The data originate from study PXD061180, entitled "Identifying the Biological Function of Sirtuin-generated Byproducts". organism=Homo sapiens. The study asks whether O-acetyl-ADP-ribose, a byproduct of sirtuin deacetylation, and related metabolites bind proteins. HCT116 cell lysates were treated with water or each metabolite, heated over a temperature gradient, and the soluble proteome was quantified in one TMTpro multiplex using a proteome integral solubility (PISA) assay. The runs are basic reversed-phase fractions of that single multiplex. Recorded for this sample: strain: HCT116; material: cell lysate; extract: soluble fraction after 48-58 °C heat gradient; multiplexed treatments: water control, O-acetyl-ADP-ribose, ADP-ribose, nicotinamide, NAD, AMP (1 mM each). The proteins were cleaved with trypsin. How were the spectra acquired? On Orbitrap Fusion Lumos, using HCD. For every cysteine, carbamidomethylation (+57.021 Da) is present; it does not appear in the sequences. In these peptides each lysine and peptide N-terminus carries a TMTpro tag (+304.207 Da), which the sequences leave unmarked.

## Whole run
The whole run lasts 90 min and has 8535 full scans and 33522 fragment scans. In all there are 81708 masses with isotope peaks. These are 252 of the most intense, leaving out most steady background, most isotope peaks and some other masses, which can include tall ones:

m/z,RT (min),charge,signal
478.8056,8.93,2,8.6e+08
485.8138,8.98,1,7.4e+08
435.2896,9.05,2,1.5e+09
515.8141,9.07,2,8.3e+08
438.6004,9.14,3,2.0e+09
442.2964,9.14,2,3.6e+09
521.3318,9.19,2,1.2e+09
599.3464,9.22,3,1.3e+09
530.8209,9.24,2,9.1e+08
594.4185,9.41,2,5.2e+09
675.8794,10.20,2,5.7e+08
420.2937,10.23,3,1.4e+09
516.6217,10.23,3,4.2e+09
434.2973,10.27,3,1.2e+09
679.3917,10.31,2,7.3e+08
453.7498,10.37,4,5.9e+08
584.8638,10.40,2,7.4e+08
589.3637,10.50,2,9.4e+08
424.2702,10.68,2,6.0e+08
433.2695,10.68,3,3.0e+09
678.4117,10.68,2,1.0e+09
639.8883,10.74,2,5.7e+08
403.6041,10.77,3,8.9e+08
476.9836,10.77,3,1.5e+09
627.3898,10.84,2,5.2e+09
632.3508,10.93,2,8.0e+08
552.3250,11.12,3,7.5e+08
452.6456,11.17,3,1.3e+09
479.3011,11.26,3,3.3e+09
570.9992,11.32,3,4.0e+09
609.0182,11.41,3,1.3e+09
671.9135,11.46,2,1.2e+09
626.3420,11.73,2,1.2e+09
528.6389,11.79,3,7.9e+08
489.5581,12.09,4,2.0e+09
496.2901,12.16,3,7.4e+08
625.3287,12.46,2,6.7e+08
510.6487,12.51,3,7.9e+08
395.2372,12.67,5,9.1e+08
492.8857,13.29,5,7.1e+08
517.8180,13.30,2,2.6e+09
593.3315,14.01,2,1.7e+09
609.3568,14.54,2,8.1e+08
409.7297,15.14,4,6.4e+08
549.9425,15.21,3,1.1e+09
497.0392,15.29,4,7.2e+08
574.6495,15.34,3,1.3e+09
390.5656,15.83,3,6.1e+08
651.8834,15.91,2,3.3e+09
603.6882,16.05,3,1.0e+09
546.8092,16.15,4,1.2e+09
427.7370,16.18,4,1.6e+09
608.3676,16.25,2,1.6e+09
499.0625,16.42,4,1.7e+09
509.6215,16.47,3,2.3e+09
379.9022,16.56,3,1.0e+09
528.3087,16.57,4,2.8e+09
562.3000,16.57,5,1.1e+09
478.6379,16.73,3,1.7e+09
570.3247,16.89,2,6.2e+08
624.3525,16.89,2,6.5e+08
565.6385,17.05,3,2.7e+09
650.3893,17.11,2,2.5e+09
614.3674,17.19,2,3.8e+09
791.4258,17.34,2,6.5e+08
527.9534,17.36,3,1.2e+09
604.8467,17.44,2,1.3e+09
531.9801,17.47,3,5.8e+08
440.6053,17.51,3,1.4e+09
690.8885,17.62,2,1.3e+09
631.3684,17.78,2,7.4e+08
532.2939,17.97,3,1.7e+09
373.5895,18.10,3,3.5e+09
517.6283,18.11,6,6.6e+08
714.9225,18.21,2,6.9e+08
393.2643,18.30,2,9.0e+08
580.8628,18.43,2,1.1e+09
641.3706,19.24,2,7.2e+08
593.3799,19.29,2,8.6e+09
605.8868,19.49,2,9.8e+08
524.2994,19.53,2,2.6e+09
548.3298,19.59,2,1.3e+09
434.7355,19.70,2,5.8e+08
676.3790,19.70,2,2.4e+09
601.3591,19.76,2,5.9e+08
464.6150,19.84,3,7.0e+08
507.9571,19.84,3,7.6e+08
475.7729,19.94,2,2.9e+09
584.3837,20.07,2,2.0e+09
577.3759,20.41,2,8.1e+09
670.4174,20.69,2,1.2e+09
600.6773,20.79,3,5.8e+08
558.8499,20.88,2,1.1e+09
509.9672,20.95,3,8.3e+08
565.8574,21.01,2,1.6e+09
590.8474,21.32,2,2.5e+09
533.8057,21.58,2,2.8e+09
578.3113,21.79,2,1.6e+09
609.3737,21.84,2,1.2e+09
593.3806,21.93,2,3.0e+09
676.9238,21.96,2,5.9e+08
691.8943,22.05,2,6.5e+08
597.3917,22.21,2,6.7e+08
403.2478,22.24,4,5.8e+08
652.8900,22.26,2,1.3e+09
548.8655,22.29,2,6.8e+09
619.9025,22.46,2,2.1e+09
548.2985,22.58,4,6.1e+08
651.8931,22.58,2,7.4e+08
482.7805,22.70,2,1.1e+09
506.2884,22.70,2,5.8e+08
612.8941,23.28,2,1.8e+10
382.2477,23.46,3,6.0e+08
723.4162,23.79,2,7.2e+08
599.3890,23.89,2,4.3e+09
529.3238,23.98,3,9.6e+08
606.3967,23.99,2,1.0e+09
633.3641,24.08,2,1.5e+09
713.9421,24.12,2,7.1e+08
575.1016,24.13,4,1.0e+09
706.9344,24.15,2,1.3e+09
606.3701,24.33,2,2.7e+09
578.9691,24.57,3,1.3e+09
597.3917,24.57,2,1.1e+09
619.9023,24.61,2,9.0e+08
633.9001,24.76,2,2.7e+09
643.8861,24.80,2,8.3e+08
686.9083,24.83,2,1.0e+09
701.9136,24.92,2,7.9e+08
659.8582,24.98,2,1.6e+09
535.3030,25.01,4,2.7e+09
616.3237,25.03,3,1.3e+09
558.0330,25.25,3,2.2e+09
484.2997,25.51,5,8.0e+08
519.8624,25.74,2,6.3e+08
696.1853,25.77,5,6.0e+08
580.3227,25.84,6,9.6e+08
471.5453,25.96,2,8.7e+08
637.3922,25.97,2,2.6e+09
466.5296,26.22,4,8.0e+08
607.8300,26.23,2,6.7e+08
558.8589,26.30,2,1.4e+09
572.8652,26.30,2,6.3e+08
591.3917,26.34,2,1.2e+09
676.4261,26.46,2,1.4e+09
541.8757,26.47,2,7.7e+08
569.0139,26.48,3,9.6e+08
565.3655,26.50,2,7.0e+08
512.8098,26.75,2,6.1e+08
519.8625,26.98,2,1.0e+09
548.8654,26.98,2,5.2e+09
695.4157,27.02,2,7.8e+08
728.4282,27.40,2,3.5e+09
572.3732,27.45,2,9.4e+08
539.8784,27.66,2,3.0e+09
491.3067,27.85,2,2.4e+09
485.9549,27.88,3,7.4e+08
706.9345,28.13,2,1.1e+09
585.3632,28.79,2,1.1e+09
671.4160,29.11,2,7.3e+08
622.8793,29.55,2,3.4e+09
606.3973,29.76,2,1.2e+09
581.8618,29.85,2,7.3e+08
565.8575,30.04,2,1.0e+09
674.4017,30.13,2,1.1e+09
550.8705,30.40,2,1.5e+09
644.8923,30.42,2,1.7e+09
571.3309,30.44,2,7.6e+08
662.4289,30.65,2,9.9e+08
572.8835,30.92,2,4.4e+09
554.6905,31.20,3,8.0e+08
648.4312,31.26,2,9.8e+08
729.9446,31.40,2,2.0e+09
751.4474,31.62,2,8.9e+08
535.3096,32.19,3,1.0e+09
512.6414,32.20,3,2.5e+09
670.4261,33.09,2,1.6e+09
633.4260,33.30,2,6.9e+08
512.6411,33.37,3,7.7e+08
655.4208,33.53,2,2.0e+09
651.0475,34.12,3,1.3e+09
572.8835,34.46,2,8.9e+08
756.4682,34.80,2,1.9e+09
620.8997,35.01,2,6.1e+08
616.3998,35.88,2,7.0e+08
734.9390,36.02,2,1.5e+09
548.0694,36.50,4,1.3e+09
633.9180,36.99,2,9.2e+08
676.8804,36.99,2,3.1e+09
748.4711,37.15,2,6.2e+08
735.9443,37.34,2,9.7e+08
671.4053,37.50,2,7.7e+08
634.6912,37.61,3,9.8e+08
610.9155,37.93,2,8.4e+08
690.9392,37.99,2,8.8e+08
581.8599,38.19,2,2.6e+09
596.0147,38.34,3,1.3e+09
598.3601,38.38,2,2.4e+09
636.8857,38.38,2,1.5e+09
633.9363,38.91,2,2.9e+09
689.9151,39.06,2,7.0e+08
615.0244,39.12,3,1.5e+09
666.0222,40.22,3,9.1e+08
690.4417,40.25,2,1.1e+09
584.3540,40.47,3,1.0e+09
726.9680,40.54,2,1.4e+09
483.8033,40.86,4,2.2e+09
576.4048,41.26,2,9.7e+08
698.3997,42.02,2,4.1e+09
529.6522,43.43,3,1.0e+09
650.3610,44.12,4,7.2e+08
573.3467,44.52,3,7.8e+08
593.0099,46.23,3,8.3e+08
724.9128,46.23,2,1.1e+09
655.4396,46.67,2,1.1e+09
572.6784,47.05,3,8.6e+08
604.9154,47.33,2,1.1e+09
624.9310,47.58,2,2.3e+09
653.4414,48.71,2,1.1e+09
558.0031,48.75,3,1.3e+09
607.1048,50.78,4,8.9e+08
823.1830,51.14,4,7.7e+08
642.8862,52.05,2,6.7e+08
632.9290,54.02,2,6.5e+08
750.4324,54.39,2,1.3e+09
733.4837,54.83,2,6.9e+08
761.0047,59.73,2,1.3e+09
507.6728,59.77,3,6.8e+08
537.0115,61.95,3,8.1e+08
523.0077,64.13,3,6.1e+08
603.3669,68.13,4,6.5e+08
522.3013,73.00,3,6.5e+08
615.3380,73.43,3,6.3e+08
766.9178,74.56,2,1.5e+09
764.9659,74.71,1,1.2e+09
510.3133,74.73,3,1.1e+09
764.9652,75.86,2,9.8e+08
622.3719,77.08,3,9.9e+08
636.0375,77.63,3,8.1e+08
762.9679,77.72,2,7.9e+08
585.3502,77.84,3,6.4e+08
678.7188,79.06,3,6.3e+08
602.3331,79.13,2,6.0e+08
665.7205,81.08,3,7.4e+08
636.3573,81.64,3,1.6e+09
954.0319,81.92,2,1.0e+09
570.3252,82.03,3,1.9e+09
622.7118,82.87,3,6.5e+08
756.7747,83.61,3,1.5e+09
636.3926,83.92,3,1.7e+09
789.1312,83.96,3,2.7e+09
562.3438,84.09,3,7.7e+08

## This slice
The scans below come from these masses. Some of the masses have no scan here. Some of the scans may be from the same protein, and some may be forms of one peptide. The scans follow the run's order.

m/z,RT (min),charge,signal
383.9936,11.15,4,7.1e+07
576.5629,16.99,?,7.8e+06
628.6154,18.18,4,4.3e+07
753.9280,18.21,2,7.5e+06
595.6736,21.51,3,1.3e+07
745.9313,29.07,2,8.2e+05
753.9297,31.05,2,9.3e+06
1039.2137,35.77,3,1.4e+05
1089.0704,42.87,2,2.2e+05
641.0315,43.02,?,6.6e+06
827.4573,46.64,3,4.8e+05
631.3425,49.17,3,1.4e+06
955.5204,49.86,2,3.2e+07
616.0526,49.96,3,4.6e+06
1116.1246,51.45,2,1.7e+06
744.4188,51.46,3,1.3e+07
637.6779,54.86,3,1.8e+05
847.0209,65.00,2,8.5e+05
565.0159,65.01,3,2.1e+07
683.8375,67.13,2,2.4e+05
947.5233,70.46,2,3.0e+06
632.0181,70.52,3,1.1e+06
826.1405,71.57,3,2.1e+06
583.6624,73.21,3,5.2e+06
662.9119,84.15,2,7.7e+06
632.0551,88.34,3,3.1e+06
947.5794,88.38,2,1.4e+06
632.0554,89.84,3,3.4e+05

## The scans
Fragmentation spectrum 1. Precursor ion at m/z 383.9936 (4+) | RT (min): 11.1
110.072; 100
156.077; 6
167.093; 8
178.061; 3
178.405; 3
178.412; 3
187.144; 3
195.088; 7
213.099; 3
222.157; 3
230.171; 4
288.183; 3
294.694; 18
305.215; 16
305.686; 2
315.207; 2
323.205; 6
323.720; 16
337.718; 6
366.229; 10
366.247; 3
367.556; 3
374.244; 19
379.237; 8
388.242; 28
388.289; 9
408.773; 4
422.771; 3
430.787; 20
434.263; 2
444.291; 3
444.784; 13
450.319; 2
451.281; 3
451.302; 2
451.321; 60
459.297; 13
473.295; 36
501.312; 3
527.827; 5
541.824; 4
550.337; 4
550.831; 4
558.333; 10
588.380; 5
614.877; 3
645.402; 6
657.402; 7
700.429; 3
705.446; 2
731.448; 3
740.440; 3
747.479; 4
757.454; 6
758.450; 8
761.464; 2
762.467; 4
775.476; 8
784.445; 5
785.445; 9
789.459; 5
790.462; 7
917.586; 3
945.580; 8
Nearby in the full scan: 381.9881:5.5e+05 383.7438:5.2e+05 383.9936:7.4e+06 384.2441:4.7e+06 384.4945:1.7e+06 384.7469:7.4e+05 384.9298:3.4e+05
Peaks accounted for: 451.321 [y1+ +K], 588.380 [y2+ +H], 294.694 [y2++], 645.402 [y3+ +G], 323.205 [y3++], 288.183 [b3++ +RGG], 337.718 [b4++ +V], 775.476 [b5+ +T], 388.242 [b5++], 444.784 [b6++ +L], 945.580 [b7+ +G], 473.295 [b7++], 541.824 [b8++ +H], 527.827 [y8-H2O++], 501.312 [b2-NH3+], 558.333 [b3-NH3+], 657.402 [b4-NH3+], 758.450 [b5-NH3+], 379.237 [b5-H2O++], 747.479 [a5+], 917.586 [a7+], 167.093 [int GH-CO], 195.088 [int GH], 110.072 [imm(H)], 305.215 [whole tag]
Proposed peptide: RGGVTLGHK 99%

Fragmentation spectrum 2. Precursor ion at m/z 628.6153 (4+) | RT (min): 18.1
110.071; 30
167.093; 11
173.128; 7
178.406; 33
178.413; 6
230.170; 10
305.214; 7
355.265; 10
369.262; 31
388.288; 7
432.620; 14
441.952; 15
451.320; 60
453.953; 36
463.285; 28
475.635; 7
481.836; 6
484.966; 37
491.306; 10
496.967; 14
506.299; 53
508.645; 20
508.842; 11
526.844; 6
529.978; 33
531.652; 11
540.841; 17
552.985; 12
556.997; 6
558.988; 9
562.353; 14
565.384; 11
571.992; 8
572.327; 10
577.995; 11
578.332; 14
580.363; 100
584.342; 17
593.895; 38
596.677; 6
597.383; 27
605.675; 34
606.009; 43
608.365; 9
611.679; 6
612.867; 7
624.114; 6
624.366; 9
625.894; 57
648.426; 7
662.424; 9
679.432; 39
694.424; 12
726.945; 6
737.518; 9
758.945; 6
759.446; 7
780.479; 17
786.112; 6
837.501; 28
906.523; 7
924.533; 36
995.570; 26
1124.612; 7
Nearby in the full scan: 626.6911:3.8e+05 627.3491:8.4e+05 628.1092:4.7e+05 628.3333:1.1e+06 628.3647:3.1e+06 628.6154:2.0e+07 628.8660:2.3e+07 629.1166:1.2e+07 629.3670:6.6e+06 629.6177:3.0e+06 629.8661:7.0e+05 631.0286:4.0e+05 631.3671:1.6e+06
Peaks accounted for: 451.320 [y1+ +K], 580.363 [y2+ +E], 679.432 [y3+ +V], 780.479 [y4+ +T], 837.501 [y5+ +G], 924.533 [y6+ +S], 995.570 [y7+ +A], 1124.612 [y8+ +E], 737.518 [b1+ +K], 369.262 [b1++], 491.306 [b3++ +PM(+15.99)], 540.841 [b4++ +V], 597.383 [b5++ +L], 625.894 [b6++ +G], 694.424 [b7++ +H], 463.285 [b7+++], 758.945 [b8++ +E], 506.299 [b8+++], 529.978 [b9+++ +A], 558.988 [b10+++ +S], 577.995 [b11+++ +G], 611.679 [b12+++ +T], 562.353 [y2-H2O+], 906.523 [y6-H2O+], 624.114 [prec-H2O++++], 624.366 [prec-NH3++++], 110.071 [imm(H)], 305.214 [whole tag], 578.332 [b11+++ M+1], 759.446 [b8++ M+1]
Proposed peptide: KPM(+15.99)VLGHEASGTVEK 99%

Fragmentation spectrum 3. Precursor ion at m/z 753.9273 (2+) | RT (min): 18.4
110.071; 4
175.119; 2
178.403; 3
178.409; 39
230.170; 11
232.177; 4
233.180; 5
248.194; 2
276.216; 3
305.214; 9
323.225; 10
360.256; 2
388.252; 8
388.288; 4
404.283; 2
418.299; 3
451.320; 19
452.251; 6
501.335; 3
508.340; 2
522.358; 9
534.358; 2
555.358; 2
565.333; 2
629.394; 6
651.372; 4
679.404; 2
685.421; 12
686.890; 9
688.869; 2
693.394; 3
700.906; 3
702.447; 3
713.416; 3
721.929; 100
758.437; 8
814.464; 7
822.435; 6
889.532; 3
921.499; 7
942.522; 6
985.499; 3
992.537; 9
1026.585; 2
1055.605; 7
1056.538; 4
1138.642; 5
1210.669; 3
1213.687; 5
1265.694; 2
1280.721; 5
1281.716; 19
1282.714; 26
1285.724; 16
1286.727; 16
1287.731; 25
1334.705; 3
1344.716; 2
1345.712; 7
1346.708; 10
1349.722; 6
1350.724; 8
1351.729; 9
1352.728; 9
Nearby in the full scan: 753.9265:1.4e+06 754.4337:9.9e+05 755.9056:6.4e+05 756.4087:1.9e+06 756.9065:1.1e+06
Peaks accounted for: 451.320 [y1+ +K], 522.358 [y2+ +A], 685.421 [y3+ +Y], 814.464 [y4+ +E], 942.522 [y5+ +Q], 1055.605 [y6+ +L], 452.251 [b1+ +M(+15.99)], 565.333 [b2+ +L], 693.394 [b3+ +Q], 822.435 [b4+ +E], 985.499 [b5+ +Y], 1056.538 [b6+ +A], 501.335 [b2-CH4SO+], 629.394 [b3-CH4SO+], 758.437 [b4-CH4SO+], 921.499 [b5-CH4SO+], 992.537 [b6-CH4SO+], 721.929 [prec-CH4SO++], 305.214 [whole tag]
Proposed peptide: M(+15.99)LQEYAK 99%

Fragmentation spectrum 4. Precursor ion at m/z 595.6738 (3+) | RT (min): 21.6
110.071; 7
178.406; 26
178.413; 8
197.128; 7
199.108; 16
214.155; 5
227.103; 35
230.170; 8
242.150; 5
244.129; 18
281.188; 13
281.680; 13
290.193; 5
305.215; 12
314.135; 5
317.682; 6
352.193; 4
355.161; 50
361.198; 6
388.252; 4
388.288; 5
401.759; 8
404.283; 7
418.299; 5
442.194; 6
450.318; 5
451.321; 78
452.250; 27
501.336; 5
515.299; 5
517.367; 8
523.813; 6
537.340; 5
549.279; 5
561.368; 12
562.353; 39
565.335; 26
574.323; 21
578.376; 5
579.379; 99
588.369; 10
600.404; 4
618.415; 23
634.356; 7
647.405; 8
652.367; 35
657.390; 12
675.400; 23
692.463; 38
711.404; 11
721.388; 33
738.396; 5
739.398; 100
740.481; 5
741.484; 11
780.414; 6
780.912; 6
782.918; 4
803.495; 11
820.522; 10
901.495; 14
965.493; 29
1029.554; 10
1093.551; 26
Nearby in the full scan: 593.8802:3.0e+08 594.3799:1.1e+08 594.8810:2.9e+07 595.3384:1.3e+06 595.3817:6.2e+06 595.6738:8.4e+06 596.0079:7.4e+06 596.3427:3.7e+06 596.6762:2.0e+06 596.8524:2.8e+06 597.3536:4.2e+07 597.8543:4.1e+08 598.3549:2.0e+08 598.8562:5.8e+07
Peaks accounted for: 451.321 [y1+ +K], 579.379 [y2+ +Q], 290.193 [y2++], 692.463 [y3+ +I], 820.522 [y4+ +Q], 523.813 [y6++ +PE], 452.250 [b1+ +M(+15.99)], 565.335 [b2+ +L], 652.367 [b3+ +S], 739.398 [b4+ +S], 965.493 [b6+ +PE], 1093.551 [b7+ +Q], 561.368 [y2-H2O+], 562.353 [y2-NH3+], 281.680 [y2-NH3++], 803.495 [y4-NH3+], 515.299 [y6-NH3++], 501.336 [b2-CH4SO+], 588.369 [b3-CH4SO+], 634.356 [b3-H2O+], 675.400 [b4-CH4SO+], 721.388 [b4-H2O+], 901.495 [b6-CH4SO+], 1029.554 [b7-CH4SO+], 537.340 [a2+], 711.404 [a4+], 199.108 [int PE-CO], 214.155 [int QI-CO], 227.103 [int PE], 242.150 [int QI], 314.135 [int SPE], 355.161 [int PEQ], 442.194 [int SPEQ], 305.215 [whole tag]
Proposed peptide: M(+15.99)LSSPEQIQK 99%

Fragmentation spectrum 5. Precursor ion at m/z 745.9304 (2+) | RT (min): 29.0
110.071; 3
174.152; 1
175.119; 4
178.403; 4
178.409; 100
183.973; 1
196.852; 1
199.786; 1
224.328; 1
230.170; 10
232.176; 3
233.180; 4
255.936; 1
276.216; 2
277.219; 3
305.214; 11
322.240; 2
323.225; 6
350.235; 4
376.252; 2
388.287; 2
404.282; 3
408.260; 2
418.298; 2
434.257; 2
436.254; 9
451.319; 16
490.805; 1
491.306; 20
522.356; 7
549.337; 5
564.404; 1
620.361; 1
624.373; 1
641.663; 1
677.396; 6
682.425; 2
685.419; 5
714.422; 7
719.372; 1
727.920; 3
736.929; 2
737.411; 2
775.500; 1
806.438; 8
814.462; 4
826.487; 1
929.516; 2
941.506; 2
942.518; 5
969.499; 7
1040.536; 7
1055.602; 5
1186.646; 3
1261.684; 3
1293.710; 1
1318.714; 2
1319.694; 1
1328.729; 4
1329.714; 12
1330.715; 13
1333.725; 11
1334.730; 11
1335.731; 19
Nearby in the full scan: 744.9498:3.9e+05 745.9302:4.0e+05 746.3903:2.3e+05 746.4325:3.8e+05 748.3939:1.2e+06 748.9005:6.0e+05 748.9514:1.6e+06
Relative to scan 3, this peptide measures about 15.99 Da lighter. Recurring here: scan 3's y1+, y2+, y3+, y4+, y5+ and y6+. Shifted by that mass: scan 3's b1+ to 436.254, b2+ to 549.337, b3+ to 677.396, b4+ to 806.438, b5+ to 969.499.
Peaks accounted for: 451.319 [y1+ +K], 522.356 [y2+ +A], 685.419 [y3+ +Y], 814.462 [y4+ +E], 942.518 [y5+ +Q], 1055.602 [y6+ +L], 436.254 [b1+ +M], 549.337 [b2+ +L], 677.396 [b3+ +Q], 806.438 [b4+ +E], 969.499 [b5+ +Y], 1040.536 [b6+ +A], 408.260 [a1+], 941.506 [a5+], 736.929 [prec-H2O++], 737.411 [prec-NH3++], 305.214 [whole tag]
Proposed peptide: MLQEYAK 99%

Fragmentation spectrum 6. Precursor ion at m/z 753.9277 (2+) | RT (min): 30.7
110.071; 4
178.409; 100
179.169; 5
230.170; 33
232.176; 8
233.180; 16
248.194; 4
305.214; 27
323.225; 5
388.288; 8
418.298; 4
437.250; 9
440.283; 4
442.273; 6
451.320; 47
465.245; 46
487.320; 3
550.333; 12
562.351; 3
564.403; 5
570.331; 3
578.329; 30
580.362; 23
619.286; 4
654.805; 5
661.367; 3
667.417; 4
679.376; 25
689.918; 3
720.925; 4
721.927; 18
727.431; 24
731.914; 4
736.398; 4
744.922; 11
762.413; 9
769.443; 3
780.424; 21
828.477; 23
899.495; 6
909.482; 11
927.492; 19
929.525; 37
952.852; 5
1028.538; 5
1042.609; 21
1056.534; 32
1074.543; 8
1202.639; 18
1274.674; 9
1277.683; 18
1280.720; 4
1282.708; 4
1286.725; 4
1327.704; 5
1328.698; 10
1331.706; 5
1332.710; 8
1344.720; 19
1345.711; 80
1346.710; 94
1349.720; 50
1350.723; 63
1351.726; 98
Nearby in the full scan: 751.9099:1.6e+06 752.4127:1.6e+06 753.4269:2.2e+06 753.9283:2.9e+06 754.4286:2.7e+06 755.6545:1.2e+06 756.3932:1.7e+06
Peaks accounted for: 451.320 [y1+ +K], 580.362 [y2+ +E], 727.431 [y3+ +F], 828.477 [y4+ +T], 929.525 [y5+ +T], 1042.609 [y6+ +I], 465.245 [b1+ +C], 578.329 [b2+ +I], 679.376 [b3+ +T], 780.424 [b4+ +T], 927.492 [b5+ +F], 1056.534 [b6+ +E], 562.351 [y2-H2O+], 661.367 [b3-H2O+], 762.413 [b4-H2O+], 909.482 [b5-H2O+], 437.250 [a1+], 550.333 [a2+], 899.495 [a5+], 1028.538 [a6+], 744.922 [prec-H2O++], 305.214 [whole tag]
Proposed peptide: CITTFEK 99%

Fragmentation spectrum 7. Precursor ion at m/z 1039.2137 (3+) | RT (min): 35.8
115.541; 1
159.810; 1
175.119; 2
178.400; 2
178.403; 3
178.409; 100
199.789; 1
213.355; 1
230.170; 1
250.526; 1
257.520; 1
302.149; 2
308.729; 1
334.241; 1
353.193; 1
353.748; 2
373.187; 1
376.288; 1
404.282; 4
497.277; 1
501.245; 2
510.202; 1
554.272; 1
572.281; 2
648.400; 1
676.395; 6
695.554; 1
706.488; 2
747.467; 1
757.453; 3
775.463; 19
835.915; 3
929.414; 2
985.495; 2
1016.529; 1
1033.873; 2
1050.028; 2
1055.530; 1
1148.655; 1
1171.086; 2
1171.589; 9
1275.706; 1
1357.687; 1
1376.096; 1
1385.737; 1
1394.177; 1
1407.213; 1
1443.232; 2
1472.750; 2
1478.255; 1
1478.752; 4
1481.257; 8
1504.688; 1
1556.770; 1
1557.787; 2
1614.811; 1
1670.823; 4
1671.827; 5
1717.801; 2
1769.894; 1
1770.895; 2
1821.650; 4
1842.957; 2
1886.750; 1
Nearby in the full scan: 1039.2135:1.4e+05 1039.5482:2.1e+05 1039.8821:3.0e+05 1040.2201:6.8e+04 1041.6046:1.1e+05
Peaks accounted for: 175.119 [y1+ +R], 706.488 [y3+ +VK], 353.748 [y3++], 1556.770 [y13+], 1670.823 [y15+ +GG], 835.915 [y15++], 1769.894 [y16+ +V], 1171.086 [y23++], 404.282 [b1+ +V], 676.395 [b4+ +GNT], 775.463 [b5+ +V], 1275.706 [b11+], 757.453 [b5-H2O+], 376.288 [a1+], 648.400 [a4+], 747.467 [a5+], 302.149 [int PFG], 373.187 [int PFGA], 501.245 [int PFGAGA], 1671.827 [y15+ M+1], 1770.895 [y16+ M+1]
Proposed peptide: VGNTVPFGAGAAVGGGGGSSSSSEDVKR 90%

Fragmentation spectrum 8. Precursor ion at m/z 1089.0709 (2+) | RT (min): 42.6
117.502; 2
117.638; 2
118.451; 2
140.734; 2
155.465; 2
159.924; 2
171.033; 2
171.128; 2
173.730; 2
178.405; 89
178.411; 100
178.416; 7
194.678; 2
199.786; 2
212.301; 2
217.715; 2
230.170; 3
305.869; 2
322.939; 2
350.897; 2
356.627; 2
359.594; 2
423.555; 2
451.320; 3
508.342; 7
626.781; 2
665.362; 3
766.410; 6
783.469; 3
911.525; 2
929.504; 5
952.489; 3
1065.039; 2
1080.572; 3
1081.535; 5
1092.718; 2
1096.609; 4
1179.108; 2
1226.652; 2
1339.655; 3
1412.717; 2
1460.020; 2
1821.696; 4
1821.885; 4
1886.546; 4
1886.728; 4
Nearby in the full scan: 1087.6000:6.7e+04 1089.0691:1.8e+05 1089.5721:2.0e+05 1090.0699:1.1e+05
Peaks accounted for: 451.320 [y1+ +K], 508.342 [y2+ +G], 783.469 [y4+ +FQ], 911.525 [y5+ +Q], 1096.609 [y7+ +GQ], 665.362 [b3+ +SCL], 766.410 [b4+ +T], 952.489 [b5+ +W], 1081.535 [b6+ +E]
Proposed peptide: SCLTWEGQQFQGK 90%

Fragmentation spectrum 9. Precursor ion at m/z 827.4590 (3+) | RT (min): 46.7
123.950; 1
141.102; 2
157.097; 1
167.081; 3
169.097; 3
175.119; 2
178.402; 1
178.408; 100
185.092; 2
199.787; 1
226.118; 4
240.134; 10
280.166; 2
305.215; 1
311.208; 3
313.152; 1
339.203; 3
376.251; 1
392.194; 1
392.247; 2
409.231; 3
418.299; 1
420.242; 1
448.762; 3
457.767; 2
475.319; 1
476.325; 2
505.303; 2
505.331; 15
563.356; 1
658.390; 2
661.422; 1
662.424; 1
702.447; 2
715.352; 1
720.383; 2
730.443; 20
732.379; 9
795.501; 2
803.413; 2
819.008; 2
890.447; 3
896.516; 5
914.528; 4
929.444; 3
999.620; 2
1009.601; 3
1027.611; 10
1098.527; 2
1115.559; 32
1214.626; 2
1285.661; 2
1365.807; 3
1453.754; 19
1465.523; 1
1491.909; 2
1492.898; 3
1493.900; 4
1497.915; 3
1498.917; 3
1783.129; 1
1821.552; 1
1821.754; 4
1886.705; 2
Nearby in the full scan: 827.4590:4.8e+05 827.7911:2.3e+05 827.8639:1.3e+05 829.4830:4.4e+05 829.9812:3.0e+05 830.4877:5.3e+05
Peaks accounted for: 175.119 [y1+ +R], 409.231 [y3+ +PH], 732.379 [y6+ +PPE], 803.413 [y7+ +A], 890.447 [y8+ +S], 1115.559 [y10+ +PQ], 1214.626 [y11+ +V], 1285.661 [y12+ +A], 1453.754 [y14+ +PA], 392.247 [b1+ +S], 505.331 [b2+ +L], 730.443 [b4+ +PQ], 914.528 [b6+ +PS], 1027.611 [b7+ +I], 1365.807 [b11+], 715.352 [y6-NH3+], 1098.527 [y10-NH3+], 896.516 [b6-H2O+], 1009.601 [b7-H2O+], 702.447 [a4+], 999.620 [a7+], 141.102 [int PA-CO], 157.097 [int PS-CO], 167.081 [int PS-H2O], 169.097 [int PA], 185.092 [int PS], 226.118 [int PQ], 240.134 [int PAA], 313.152 [int QPS], 339.203 [int LPQ], 305.215 [whole tag]
Proposed peptide: SLPQPSIPAAVPQSAPPEPHR 99%

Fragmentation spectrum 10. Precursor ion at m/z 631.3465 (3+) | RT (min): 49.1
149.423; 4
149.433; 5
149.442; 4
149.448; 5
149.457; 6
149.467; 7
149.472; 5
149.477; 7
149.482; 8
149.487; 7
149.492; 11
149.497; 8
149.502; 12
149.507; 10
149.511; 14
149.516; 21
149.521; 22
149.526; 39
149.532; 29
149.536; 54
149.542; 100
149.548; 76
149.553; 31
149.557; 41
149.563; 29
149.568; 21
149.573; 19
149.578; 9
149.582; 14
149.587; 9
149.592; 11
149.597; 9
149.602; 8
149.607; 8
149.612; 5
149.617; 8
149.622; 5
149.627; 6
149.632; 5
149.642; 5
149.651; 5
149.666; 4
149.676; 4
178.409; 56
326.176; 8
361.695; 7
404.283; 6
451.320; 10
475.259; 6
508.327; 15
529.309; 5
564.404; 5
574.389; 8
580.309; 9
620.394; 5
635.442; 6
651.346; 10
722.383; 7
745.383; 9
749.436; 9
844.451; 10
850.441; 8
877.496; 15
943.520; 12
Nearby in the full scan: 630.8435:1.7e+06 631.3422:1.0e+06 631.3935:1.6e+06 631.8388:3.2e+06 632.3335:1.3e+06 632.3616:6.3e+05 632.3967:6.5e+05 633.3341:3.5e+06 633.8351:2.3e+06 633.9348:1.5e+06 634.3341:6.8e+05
Peaks accounted for: 529.309 [y5+], 745.383 [y7+ +TD], 844.451 [y8+ +V], 943.520 [y9+ +V], 580.309 [b3+ +AM(+15.99)G], 651.346 [b4+ +A], 722.383 [b5+ +A], 850.441 [b6+ +Q]
Proposed peptide: AM(+15.99)GAAQVVVTDLSAT(-18.01)R 20%; AM(+15.99)GAAQVVVTDLS(-18.01)ATR 15%

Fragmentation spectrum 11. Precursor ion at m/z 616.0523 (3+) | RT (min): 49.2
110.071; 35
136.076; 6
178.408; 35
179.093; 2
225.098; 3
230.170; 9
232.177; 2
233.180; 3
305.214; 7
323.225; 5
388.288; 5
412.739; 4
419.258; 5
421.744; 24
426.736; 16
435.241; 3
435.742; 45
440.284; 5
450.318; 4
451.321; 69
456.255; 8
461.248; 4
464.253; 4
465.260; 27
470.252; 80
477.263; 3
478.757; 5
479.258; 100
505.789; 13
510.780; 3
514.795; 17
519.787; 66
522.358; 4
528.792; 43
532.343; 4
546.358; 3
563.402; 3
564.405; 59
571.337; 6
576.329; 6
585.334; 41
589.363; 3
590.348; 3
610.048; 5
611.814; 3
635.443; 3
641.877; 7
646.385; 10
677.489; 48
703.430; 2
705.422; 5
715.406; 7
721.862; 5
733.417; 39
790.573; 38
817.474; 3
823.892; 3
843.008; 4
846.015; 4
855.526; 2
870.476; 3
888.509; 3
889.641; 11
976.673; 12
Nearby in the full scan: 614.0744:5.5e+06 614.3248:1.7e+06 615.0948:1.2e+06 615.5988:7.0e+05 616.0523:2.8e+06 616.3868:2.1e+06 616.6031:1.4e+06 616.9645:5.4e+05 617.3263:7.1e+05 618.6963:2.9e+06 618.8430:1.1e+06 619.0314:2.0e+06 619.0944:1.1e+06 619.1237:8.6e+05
Peaks accounted for: 451.321 [y1+ +K], 564.405 [y2+ +L], 677.489 [y3+ +L], 790.573 [y4+ +L], 889.641 [y5+ +V], 976.673 [y6+ +S], 419.258 [b1+ +N], 532.343 [b2+ +I], 589.363 [b3+ +G], 646.385 [b4+ +G], 733.417 [b5+ +S], 870.476 [b6+ +H], 435.742 [b6++], 479.258 [b7++ +S], 528.792 [b8++ +V], 585.334 [b9++ +L], 641.877 [b10++ +L], 715.406 [b5-H2O+], 426.736 [b6-H2O++], 470.252 [b7-H2O++], 519.787 [b8-H2O++], 576.329 [b9-H2O++], 705.422 [a5+], 610.048 [prec-H2O+++], 225.098 [int SH], 110.071 [imm(H)], 305.214 [whole tag]
Proposed peptide: NIGGSHSVLLLK 99%

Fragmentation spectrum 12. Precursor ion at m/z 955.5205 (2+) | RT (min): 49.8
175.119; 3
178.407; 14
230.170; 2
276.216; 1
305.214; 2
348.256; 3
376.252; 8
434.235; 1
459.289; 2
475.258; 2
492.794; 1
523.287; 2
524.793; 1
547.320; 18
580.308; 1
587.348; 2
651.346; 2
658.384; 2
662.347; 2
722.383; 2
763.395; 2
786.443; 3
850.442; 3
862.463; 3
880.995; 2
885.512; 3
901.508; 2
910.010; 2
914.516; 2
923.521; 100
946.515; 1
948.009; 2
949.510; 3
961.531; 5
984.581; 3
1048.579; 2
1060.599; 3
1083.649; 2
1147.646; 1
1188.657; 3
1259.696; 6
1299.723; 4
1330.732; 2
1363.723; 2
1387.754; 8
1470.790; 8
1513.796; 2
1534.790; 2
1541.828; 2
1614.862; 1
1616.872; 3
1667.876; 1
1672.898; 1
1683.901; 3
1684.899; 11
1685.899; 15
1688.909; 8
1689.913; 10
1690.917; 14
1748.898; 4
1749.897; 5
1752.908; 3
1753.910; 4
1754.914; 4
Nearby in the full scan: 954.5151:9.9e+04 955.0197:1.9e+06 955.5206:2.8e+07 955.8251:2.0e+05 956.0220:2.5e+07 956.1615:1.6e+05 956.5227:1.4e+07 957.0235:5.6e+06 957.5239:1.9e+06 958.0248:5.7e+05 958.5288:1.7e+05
Peaks accounted for: 175.119 [y1+ +R], 434.235 [y4+ +SAT], 547.320 [y5+ +L], 662.347 [y6+ +D], 763.395 [y7+ +T], 862.463 [y8+ +V], 961.531 [y9+ +V], 1060.599 [y10+ +V], 1188.657 [y11+ +Q], 1259.696 [y12+ +A], 1330.732 [y13+ +A], 1387.754 [y14+ +G], 1534.790 [y15+ +M(+15.99)], 376.252 [b1+ +A], 523.287 [b2+ +M(+15.99)], 580.308 [b3+ +G], 651.346 [b4+ +A], 722.383 [b5+ +A], 850.442 [b6+ +Q], 949.510 [b7+ +V], 1048.579 [b8+ +V], 1147.646 [b9+ +V], 1363.723 [b11+ +TD], 1470.790 [y15-CH4SO+], 459.289 [b2-CH4SO+], 587.348 [b4-CH4SO+], 658.384 [b5-CH4SO+], 786.443 [b6-CH4SO+], 885.512 [b7-CH4SO+], 984.581 [b8-CH4SO+], 1083.649 [b9-CH4SO+], 1299.723 [b11-CH4SO+], 1616.872 [b14-H2O+], 348.256 [a1+], 923.521 [prec-CH4SO++], 946.515 [prec-H2O++], 305.214 [whole tag]
Proposed peptide: AM(+15.99)GAAQVVVTDLSATR 99%

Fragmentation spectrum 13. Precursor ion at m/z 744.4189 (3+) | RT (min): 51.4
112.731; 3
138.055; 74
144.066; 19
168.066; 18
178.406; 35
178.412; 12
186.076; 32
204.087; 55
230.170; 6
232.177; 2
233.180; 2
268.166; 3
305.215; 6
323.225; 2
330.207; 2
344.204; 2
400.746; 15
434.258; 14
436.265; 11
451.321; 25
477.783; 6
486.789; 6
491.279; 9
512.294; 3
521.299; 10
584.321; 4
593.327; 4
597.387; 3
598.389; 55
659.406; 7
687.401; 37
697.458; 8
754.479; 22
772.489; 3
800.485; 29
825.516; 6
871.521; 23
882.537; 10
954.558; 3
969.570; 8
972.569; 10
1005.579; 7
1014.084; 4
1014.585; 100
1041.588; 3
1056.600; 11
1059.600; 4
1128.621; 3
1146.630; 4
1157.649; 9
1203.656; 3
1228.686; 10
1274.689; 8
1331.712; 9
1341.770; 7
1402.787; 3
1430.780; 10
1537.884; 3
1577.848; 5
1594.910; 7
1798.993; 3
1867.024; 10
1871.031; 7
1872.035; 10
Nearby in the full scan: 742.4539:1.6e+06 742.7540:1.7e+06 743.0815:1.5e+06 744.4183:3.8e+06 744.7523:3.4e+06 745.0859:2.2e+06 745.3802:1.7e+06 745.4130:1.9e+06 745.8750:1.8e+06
Peaks accounted for: 451.321 [y1+ +K], 598.389 [y2+ +F], 697.458 [y3+ +V], 754.479 [y4+ +G], 825.516 [y5+ +A], 882.537 [y6+ +G], 969.570 [y7+ +S], 1056.600 [y8+ +S], 1157.649 [y9+ +T], 1228.686 [y10+ +A], 1341.770 [y11+ +L], 1537.884 [y13+ +PV], 1594.910 [y14+ +G], 434.258 [b1+ +E], 491.279 [b2+ +G], 687.401 [b4+ +PV], 800.485 [b5+ +L], 871.521 [b6+ +A], 972.569 [b7+ +T], 1059.600 [b8+ +S], 1146.630 [b9+ +S], 1203.656 [b10+ +G], 1274.689 [b11+ +A], 1331.712 [b12+ +G], 1430.780 [b13+ +V], 1577.848 [b14+ +F], 954.558 [b7-H2O+], 1041.588 [b8-H2O+], 1128.621 [b9-H2O+], 659.406 [a4+], 772.489 [a5+], 1402.787 [a13+], 138.055 [oxonium HexNAc fragment], 144.066 [oxonium HexNAc fragment], 168.066 [oxonium HexNAc-2H2O], 186.076 [oxonium HexNAc-H2O], 204.087 [oxonium HexNAc], 1014.585 [Y0++], 305.215 [whole tag]
Proposed peptide: EGPVLATSSGAGVFK with O-linked sugar of composition HexNAc1 (+203.079 Da) (unlocalised) 90%

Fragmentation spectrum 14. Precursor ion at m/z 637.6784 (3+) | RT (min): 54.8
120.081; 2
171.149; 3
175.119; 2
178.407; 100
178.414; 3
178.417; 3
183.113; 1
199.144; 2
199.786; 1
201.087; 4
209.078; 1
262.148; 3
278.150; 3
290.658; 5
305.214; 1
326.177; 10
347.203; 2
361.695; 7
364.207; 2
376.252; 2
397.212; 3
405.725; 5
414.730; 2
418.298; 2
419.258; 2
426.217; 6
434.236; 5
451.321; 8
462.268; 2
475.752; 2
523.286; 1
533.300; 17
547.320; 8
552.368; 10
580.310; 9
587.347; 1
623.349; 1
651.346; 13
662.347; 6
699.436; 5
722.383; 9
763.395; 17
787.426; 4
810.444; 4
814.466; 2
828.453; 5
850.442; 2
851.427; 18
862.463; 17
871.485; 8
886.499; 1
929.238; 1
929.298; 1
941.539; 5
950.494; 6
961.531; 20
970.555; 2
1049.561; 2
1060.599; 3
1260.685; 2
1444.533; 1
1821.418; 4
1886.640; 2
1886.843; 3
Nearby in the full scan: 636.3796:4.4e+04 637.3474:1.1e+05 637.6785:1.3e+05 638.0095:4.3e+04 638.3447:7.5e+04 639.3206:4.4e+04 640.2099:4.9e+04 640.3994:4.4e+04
Relative to scan 12, the neutral mass is about 0.99 Da heavier. The peaks in common include that scan's y1+, y4+, y5+, y6+, y7+, y8+, y9+ and y10+. Shifted by that mass: scan 12's b6+ to 851.427, b7+ to 950.494, b8+ to 1049.561, y12+ to 1260.685.
Peaks accounted for: 175.119 [y1+ +R], 347.203 [y3+ +AT], 434.236 [y4+ +S], 547.320 [y5+ +L], 662.347 [y6+ +D], 763.395 [y7+ +T], 862.463 [y8+ +V], 961.531 [y9+ +V], 1060.599 [y10+ +V], 1260.685 [y12+ +AQ(+0.98)], 376.252 [b1+ +A], 523.286 [b2+ +M(+15.99)], 580.310 [b3+ +G], 651.346 [b4+ +A], 722.383 [b5+ +A], 851.427 [b6+ +Q(+0.98)], 950.494 [b7+ +V], 1049.561 [b8+ +V], 587.347 [b4-CH4SO+], 787.426 [b6-CH4SO+], 886.499 [b7-CH4SO+], 623.349 [a4+], 305.214 [whole tag]
Proposed peptide: AM(+15.99)GAAQ(+0.98)VVVTDLSATR 99%

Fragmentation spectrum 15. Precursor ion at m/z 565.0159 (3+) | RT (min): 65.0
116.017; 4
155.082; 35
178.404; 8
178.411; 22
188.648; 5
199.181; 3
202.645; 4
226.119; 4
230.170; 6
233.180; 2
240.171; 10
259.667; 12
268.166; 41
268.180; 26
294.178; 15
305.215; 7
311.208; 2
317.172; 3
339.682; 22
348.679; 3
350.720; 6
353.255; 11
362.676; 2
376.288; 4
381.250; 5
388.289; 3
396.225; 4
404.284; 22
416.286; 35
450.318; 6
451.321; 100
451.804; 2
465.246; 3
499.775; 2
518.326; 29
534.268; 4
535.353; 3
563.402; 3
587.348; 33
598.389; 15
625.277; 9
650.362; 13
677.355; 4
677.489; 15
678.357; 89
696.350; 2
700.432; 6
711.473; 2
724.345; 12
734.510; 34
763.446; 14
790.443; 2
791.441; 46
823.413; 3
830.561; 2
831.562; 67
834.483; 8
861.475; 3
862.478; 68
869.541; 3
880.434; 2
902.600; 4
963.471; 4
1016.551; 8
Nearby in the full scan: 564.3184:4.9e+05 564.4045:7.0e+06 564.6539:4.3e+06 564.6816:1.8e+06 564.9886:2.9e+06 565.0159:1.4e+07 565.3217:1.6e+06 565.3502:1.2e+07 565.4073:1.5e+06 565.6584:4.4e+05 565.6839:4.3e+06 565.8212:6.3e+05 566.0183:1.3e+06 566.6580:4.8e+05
Peaks accounted for: 451.321 [y1+ +K], 677.489 [y3+ +LI], 734.510 [y4+ +G], 831.562 [y5+ +P], 416.286 [y5++], 902.600 [y6+ +A], 451.804 [y6++], 404.284 [b1+ +V], 518.326 [b2+ +N], 678.357 [b3+ +C], 791.441 [b4+ +L], 862.478 [b5+ +A], 1016.551 [b7+ +PG], 376.288 [a1+], 650.362 [a3+], 763.446 [a4+], 834.483 [a5+], 155.082 [int PG], 226.119 [int APG], 268.166 [int PGL], 381.250 [int PGLI], 305.215 [whole tag]
Proposed peptide: VNCLAPGLIK 99%
Likely also present: CCVVGTLFK/3 at m/z 564.65, with 598.389 [y2+], 625.277 [b2+], 711.473 [y3+], 724.345 [b3+], 823.413 [b4+], 869.541 [y5+], 880.434 [b5+]

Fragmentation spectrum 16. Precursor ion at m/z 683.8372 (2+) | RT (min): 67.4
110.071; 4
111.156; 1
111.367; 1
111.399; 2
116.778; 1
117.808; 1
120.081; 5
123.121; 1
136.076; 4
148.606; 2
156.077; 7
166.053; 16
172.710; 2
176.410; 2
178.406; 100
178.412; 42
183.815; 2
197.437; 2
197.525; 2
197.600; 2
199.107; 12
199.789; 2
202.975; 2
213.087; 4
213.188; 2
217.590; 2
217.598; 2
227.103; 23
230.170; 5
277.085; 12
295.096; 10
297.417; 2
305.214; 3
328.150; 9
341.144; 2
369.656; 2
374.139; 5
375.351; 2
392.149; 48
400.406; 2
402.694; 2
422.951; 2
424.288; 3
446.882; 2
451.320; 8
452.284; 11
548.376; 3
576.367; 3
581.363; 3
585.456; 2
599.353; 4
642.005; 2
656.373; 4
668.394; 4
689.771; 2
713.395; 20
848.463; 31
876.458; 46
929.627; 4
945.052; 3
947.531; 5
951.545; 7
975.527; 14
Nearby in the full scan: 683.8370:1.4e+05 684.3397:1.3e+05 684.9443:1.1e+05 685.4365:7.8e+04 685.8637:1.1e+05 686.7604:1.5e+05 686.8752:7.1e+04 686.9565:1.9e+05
Peaks accounted for: 166.053 [y1+ +M(+15.99)], 295.096 [y2+ +E], 392.149 [y3+ +P], 452.284 [b1+ +F], 599.353 [b2+ +F], 656.373 [b3+ +G], 713.395 [b4+ +G], 876.458 [b5+ +Y], 975.527 [b6+ +V], 277.085 [y2-H2O+], 328.150 [y3-CH4SO+], 374.139 [y3-H2O+], 424.288 [a1+], 848.463 [a5+], 947.531 [a6+], 120.081 [imm(F)], 136.076 [imm(Y)], 305.214 [whole tag]
Proposed peptide: FFGGYVPEM(+15.99) 99%

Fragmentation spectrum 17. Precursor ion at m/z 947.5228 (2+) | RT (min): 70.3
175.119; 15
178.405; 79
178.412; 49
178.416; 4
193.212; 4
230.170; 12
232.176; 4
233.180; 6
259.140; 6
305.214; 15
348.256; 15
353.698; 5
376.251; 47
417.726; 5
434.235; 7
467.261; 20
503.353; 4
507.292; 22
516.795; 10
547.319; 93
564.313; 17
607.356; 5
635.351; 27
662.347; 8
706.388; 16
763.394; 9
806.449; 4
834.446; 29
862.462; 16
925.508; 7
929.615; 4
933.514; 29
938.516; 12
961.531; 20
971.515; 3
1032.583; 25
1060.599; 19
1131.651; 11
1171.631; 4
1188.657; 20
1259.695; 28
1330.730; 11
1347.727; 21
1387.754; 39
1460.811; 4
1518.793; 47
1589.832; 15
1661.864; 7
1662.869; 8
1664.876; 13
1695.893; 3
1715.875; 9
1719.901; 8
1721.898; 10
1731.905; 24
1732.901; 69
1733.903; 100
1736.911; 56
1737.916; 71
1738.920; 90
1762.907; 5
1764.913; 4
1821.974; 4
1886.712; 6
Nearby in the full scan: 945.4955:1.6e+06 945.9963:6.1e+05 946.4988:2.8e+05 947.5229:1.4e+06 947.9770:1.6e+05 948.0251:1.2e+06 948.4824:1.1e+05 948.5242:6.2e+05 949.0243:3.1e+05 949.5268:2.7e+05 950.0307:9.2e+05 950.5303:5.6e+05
Relative to scan 12, this peptide measures about 16.00 Da lighter. Recurring here: scan 12's y7+, y8+, y9+, y10+, y11+, y12+, y13+ and y14+. Shifted by that mass: scan 12's b2+ to 507.292, b3+ to 564.313, b4+ to 635.351, b5+ to 706.388, b6+ to 834.446.
Peaks accounted for: 175.119 [y1+ +R], 434.235 [y4+ +SAT], 547.319 [y5+ +L], 662.347 [y6+ +D], 763.394 [y7+ +T], 862.462 [y8+ +V], 961.531 [y9+ +V], 1060.599 [y10+ +V], 1188.657 [y11+ +Q], 1259.695 [y12+ +A], 1330.730 [y13+ +A], 1387.754 [y14+ +G], 1518.793 [y15+ +M], 376.251 [b1+ +A], 507.292 [b2+ +M], 564.313 [b3+ +G], 635.351 [b4+ +A], 706.388 [b5+ +A], 834.446 [b6+ +Q], 933.514 [b7+ +V], 1032.583 [b8+ +V], 1131.651 [b9+ +V], 1347.727 [b11+ +TD], 1460.811 [b12+ +L], 259.140 [y2-NH3+], 1171.631 [y11-NH3+], 348.256 [a1+], 607.356 [a4+], 806.449 [a6+], 938.516 [prec-H2O++], 305.214 [whole tag]
Proposed peptide: AMGAAQVVVTDLSATR 99%

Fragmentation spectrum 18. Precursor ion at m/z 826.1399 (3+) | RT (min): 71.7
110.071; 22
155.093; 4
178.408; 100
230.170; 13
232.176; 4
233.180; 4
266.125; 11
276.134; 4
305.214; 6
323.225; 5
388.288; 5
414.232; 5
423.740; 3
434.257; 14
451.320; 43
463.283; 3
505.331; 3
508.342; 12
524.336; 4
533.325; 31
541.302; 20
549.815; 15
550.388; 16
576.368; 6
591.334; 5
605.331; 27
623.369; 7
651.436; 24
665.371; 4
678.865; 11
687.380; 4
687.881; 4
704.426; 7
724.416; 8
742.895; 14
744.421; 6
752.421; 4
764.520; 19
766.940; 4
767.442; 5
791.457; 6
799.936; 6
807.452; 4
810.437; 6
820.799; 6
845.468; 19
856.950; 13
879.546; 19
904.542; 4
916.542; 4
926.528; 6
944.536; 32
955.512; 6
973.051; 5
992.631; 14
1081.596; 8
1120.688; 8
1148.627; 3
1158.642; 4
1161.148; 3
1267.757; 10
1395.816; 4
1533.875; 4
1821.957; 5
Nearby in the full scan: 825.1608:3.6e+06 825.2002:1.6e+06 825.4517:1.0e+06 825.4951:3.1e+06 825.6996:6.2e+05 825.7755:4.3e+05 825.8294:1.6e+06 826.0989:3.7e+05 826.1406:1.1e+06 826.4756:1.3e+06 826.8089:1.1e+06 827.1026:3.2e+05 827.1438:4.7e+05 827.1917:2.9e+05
Peaks accounted for: 451.320 [y1+ +K], 550.388 [y2+ +V], 651.436 [y3+ +T], 764.520 [y4+ +I], 879.546 [y5+ +D], 992.631 [y6+ +L], 1120.688 [y7+ +Q], 1267.757 [y8+ +F], 1395.816 [y9+ +Q], 766.940 [y10++ +H], 434.257 [b1+ +E], 533.325 [b2+ +V], 744.421 [b4+ +PN], 845.468 [b5+ +T], 944.536 [b6+ +V], 1081.596 [b7+ +H], 541.302 [b7++], 605.331 [b8++ +Q], 678.865 [b9++ +F], 742.895 [b10++ +Q], 856.950 [b12++ +LD], 926.528 [b6-H2O+], 505.331 [a2+], 916.542 [a6+], 266.125 [int HQ], 276.134 [int QF], 110.071 [imm(H)], 305.214 [whole tag], 767.442 [y10++ M+1]
Proposed peptide: EVPNTVHQFQLDITVK 99%

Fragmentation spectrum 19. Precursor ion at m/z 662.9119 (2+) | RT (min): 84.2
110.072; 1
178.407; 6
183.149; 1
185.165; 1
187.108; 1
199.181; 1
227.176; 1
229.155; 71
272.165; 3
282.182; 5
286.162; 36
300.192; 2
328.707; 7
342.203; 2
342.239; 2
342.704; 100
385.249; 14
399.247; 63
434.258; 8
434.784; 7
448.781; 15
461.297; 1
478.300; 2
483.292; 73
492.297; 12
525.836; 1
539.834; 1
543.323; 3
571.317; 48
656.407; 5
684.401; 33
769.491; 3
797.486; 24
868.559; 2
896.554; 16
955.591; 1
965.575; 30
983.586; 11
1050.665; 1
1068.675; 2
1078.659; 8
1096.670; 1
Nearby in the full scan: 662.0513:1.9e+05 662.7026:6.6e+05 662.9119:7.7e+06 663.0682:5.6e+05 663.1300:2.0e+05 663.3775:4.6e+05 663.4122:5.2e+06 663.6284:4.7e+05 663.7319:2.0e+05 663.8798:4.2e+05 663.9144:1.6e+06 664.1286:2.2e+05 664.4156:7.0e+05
Peaks accounted for: 229.155 [y2+ +PL], 342.239 [y3+ +I], 434.258 [b1+ +E], 571.317 [b2+ +H], 684.401 [b3+ +L], 797.486 [b4+ +L], 399.247 [b4++], 896.554 [b5+ +V], 448.781 [b5++], 983.586 [b6+ +S], 492.297 [b6++], 1096.670 [b7+ +I], 965.575 [b6-H2O+], 483.292 [b6-H2O++], 1078.659 [b7-H2O+], 539.834 [b7-H2O++], 543.323 [a2+], 656.407 [a3+], 769.491 [a4+], 868.559 [a5+], 955.591 [a6+], 1068.675 [a7+], 187.108 [int VS], 199.181 [int LL-CO], 227.176 [int LL], 282.182 [int LVS-H2O], 300.192 [int LVS], 110.072 [imm(H)]
Proposed peptide: EHLLVSIPL 99%

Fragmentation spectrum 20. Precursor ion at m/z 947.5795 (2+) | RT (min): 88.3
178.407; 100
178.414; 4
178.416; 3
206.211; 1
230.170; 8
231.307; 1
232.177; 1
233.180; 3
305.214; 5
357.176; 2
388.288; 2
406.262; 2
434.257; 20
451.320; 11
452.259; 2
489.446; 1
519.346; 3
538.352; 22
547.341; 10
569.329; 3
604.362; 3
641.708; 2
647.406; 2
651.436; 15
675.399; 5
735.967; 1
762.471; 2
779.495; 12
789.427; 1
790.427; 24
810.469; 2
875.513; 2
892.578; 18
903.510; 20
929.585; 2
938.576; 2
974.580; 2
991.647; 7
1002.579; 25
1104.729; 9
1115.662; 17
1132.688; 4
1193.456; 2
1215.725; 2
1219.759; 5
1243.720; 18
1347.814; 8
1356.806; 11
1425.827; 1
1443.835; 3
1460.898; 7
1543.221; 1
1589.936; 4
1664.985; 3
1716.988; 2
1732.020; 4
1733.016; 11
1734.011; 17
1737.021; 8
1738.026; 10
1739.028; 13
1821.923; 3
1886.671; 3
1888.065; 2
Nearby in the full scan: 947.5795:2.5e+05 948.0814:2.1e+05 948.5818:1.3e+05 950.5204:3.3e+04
Peaks accounted for: 451.320 [y1+ +K], 538.352 [y2+ +S], 651.436 [y3+ +I], 779.495 [y4+ +Q], 892.578 [y5+ +L], 991.647 [y6+ +V], 1104.729 [y7+ +L], 1219.759 [y8+ +D], 1347.814 [y10+ +GA], 1460.898 [y11+ +I], 434.257 [b1+ +E], 547.341 [b2+ +I], 604.362 [b3+ +G], 675.399 [b4+ +A], 790.427 [b5+ +D], 903.510 [b6+ +L], 1002.579 [b7+ +V], 1115.662 [b8+ +L], 1243.720 [b9+ +Q], 1356.806 [b10+ +I], 1443.835 [b11+ +S], 762.471 [y4-NH3+], 1425.827 [b11-H2O+], 406.262 [a1+], 519.346 [a2+], 647.406 [a4+], 875.513 [a6+], 974.580 [a7+], 1215.725 [a9+], 938.576 [prec-H2O++], 357.176 [int IGAD], 305.214 [whole tag]
Proposed peptide: EIGADLVLQISK 99%

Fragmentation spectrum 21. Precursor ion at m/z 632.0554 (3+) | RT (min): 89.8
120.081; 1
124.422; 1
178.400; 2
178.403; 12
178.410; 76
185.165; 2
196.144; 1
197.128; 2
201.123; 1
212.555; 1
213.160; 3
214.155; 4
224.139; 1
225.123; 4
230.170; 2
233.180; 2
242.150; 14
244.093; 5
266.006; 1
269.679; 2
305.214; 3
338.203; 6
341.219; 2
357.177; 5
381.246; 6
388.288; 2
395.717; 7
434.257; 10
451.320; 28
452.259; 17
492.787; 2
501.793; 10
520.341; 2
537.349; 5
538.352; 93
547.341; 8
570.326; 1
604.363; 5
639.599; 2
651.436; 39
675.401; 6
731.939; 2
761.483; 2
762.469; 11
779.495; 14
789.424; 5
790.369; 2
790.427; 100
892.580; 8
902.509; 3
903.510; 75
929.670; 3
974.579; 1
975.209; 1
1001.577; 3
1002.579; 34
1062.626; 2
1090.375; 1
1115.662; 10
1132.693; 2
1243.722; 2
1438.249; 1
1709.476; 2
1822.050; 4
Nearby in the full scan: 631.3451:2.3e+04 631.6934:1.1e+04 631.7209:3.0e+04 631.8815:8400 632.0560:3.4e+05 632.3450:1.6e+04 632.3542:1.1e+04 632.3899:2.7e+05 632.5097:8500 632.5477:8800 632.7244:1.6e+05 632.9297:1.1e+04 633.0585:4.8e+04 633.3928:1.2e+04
The same neutral mass as scan 20, in a different charge state, but 2 min later. Shared peaks include scan 20's b7+, b8+, b9+, y1+, y2+, y3+, y4+ and y5+.
Peaks accounted for: 451.320 [y1+ +K], 538.352 [y2+ +S], 269.679 [y2++], 651.436 [y3+ +I], 779.495 [y4+ +Q], 892.580 [y5+ +L], 434.257 [b1+ +E], 547.341 [b2+ +I], 604.363 [b3+ +G], 675.401 [b4+ +A], 790.427 [b5+ +D], 903.510 [b6+ +L], 1002.579 [b7+ +V], 1115.662 [b8+ +L], 1243.722 [b9+ +Q], 520.341 [y2-H2O+], 761.483 [y4-H2O+], 762.469 [y4-NH3+], 381.246 [y4-H2O++], 974.579 [a7+], 185.165 [int LV-CO], 201.123 [int IS], 213.160 [int LV], 214.155 [int LQ-CO], 242.150 [int LQ], 244.093 [int GAD], 341.219 [int VLQ], 357.177 [int IGAD], 305.214 [whole tag]
Proposed peptide: EIGADLVLQISK 99%

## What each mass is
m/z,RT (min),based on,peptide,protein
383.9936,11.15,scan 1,RGGVTLGHK,SORD
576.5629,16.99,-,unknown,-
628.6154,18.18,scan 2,KPM(+15.99)VLGHEASGTVEK,SORD
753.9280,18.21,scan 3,M(+15.99)LQEYAK,CSE1L
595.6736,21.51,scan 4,M(+15.99)LSSPEQIQK,CSE1L
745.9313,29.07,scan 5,MLQEYAK,CSE1L
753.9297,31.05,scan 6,CITTFEK,CSTF1
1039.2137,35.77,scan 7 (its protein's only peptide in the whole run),VGNTVPFGAGAAVGGGGGSSSSSEDVKR,IRS1 (rests on one peptide)
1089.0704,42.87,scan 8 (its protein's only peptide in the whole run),SCLTWEGQQFQGK,NUTF2 (rests on one peptide)
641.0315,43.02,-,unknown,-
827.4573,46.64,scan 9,SLPQPSIPAAVPQSAPPEPHR,WNK1
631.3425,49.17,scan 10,AM(+15.99)GAAQVVVTDLSAT(-18.01)R (only a guess),"SORD, if the peptide is right"
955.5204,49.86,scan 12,AM(+15.99)GAAQVVVTDLSATR,SORD
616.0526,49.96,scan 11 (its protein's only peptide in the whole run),NIGGSHSVLLLK,FRRS1 (rests on one peptide)
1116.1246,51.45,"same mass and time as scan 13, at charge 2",EGPVLATSSGAGVFK + O-linked sugar of composition HexNAc1 (+203.079 Da) (site open),WNK1
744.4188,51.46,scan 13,"EGPVLATSSGAGVFK and O-linked sugar of composition HexNAc1 (+203.079 Da), position not fixed by the fragments",WNK1
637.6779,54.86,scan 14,AM(+15.99)GAAQ(+0.98)VVVTDLSATR,SORD
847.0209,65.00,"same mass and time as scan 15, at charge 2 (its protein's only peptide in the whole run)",VNCLAPGLIK,DHRS4L1 (or a close relative) (rests on one peptide)
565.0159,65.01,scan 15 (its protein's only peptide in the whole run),VNCLAPGLIK,DHRS4L1 (or a close relative) (rests on one peptide)
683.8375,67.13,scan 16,FFGGYVPEM(+15.99),MARS1
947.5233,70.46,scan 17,AMGAAQVVVTDLSATR,SORD
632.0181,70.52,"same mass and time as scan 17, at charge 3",AMGAAQVVVTDLSATR,SORD
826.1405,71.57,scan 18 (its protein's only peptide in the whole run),EVPNTVHQFQLDITVK,NDUFA6 (rests on one peptide)
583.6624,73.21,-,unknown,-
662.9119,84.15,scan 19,EHLLVSIPL,CSE1L
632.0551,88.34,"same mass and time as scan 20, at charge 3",EIGADLVLQISK,SORD
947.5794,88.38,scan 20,EIGADLVLQISK,SORD
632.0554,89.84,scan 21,EIGADLVLQISK,SORD

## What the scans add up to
- Scans 1, 2, 12, 14, 17, 20 and 21: 4 peptides of Sorbitol dehydrogenase (SORD, Q00796). These scans cover residues 64-78, 167-175, 194-209 and 215-226 of its 357 residues. Scan 10 may belong here too.
- Scans 3, 4, 5 and 19: 3 peptides of Exportin-2 (CSE1L, P55060). These scans cover residues 100-109, 412-418 and 498-506 of its 971 residues.
- Scans 9 and 13: 2 peptides of Serine/threonine-protein kinase WNK1 (WNK1, Q9H4A3). These scans cover residues 101-121 and 1842-1856 of its 2382 residues.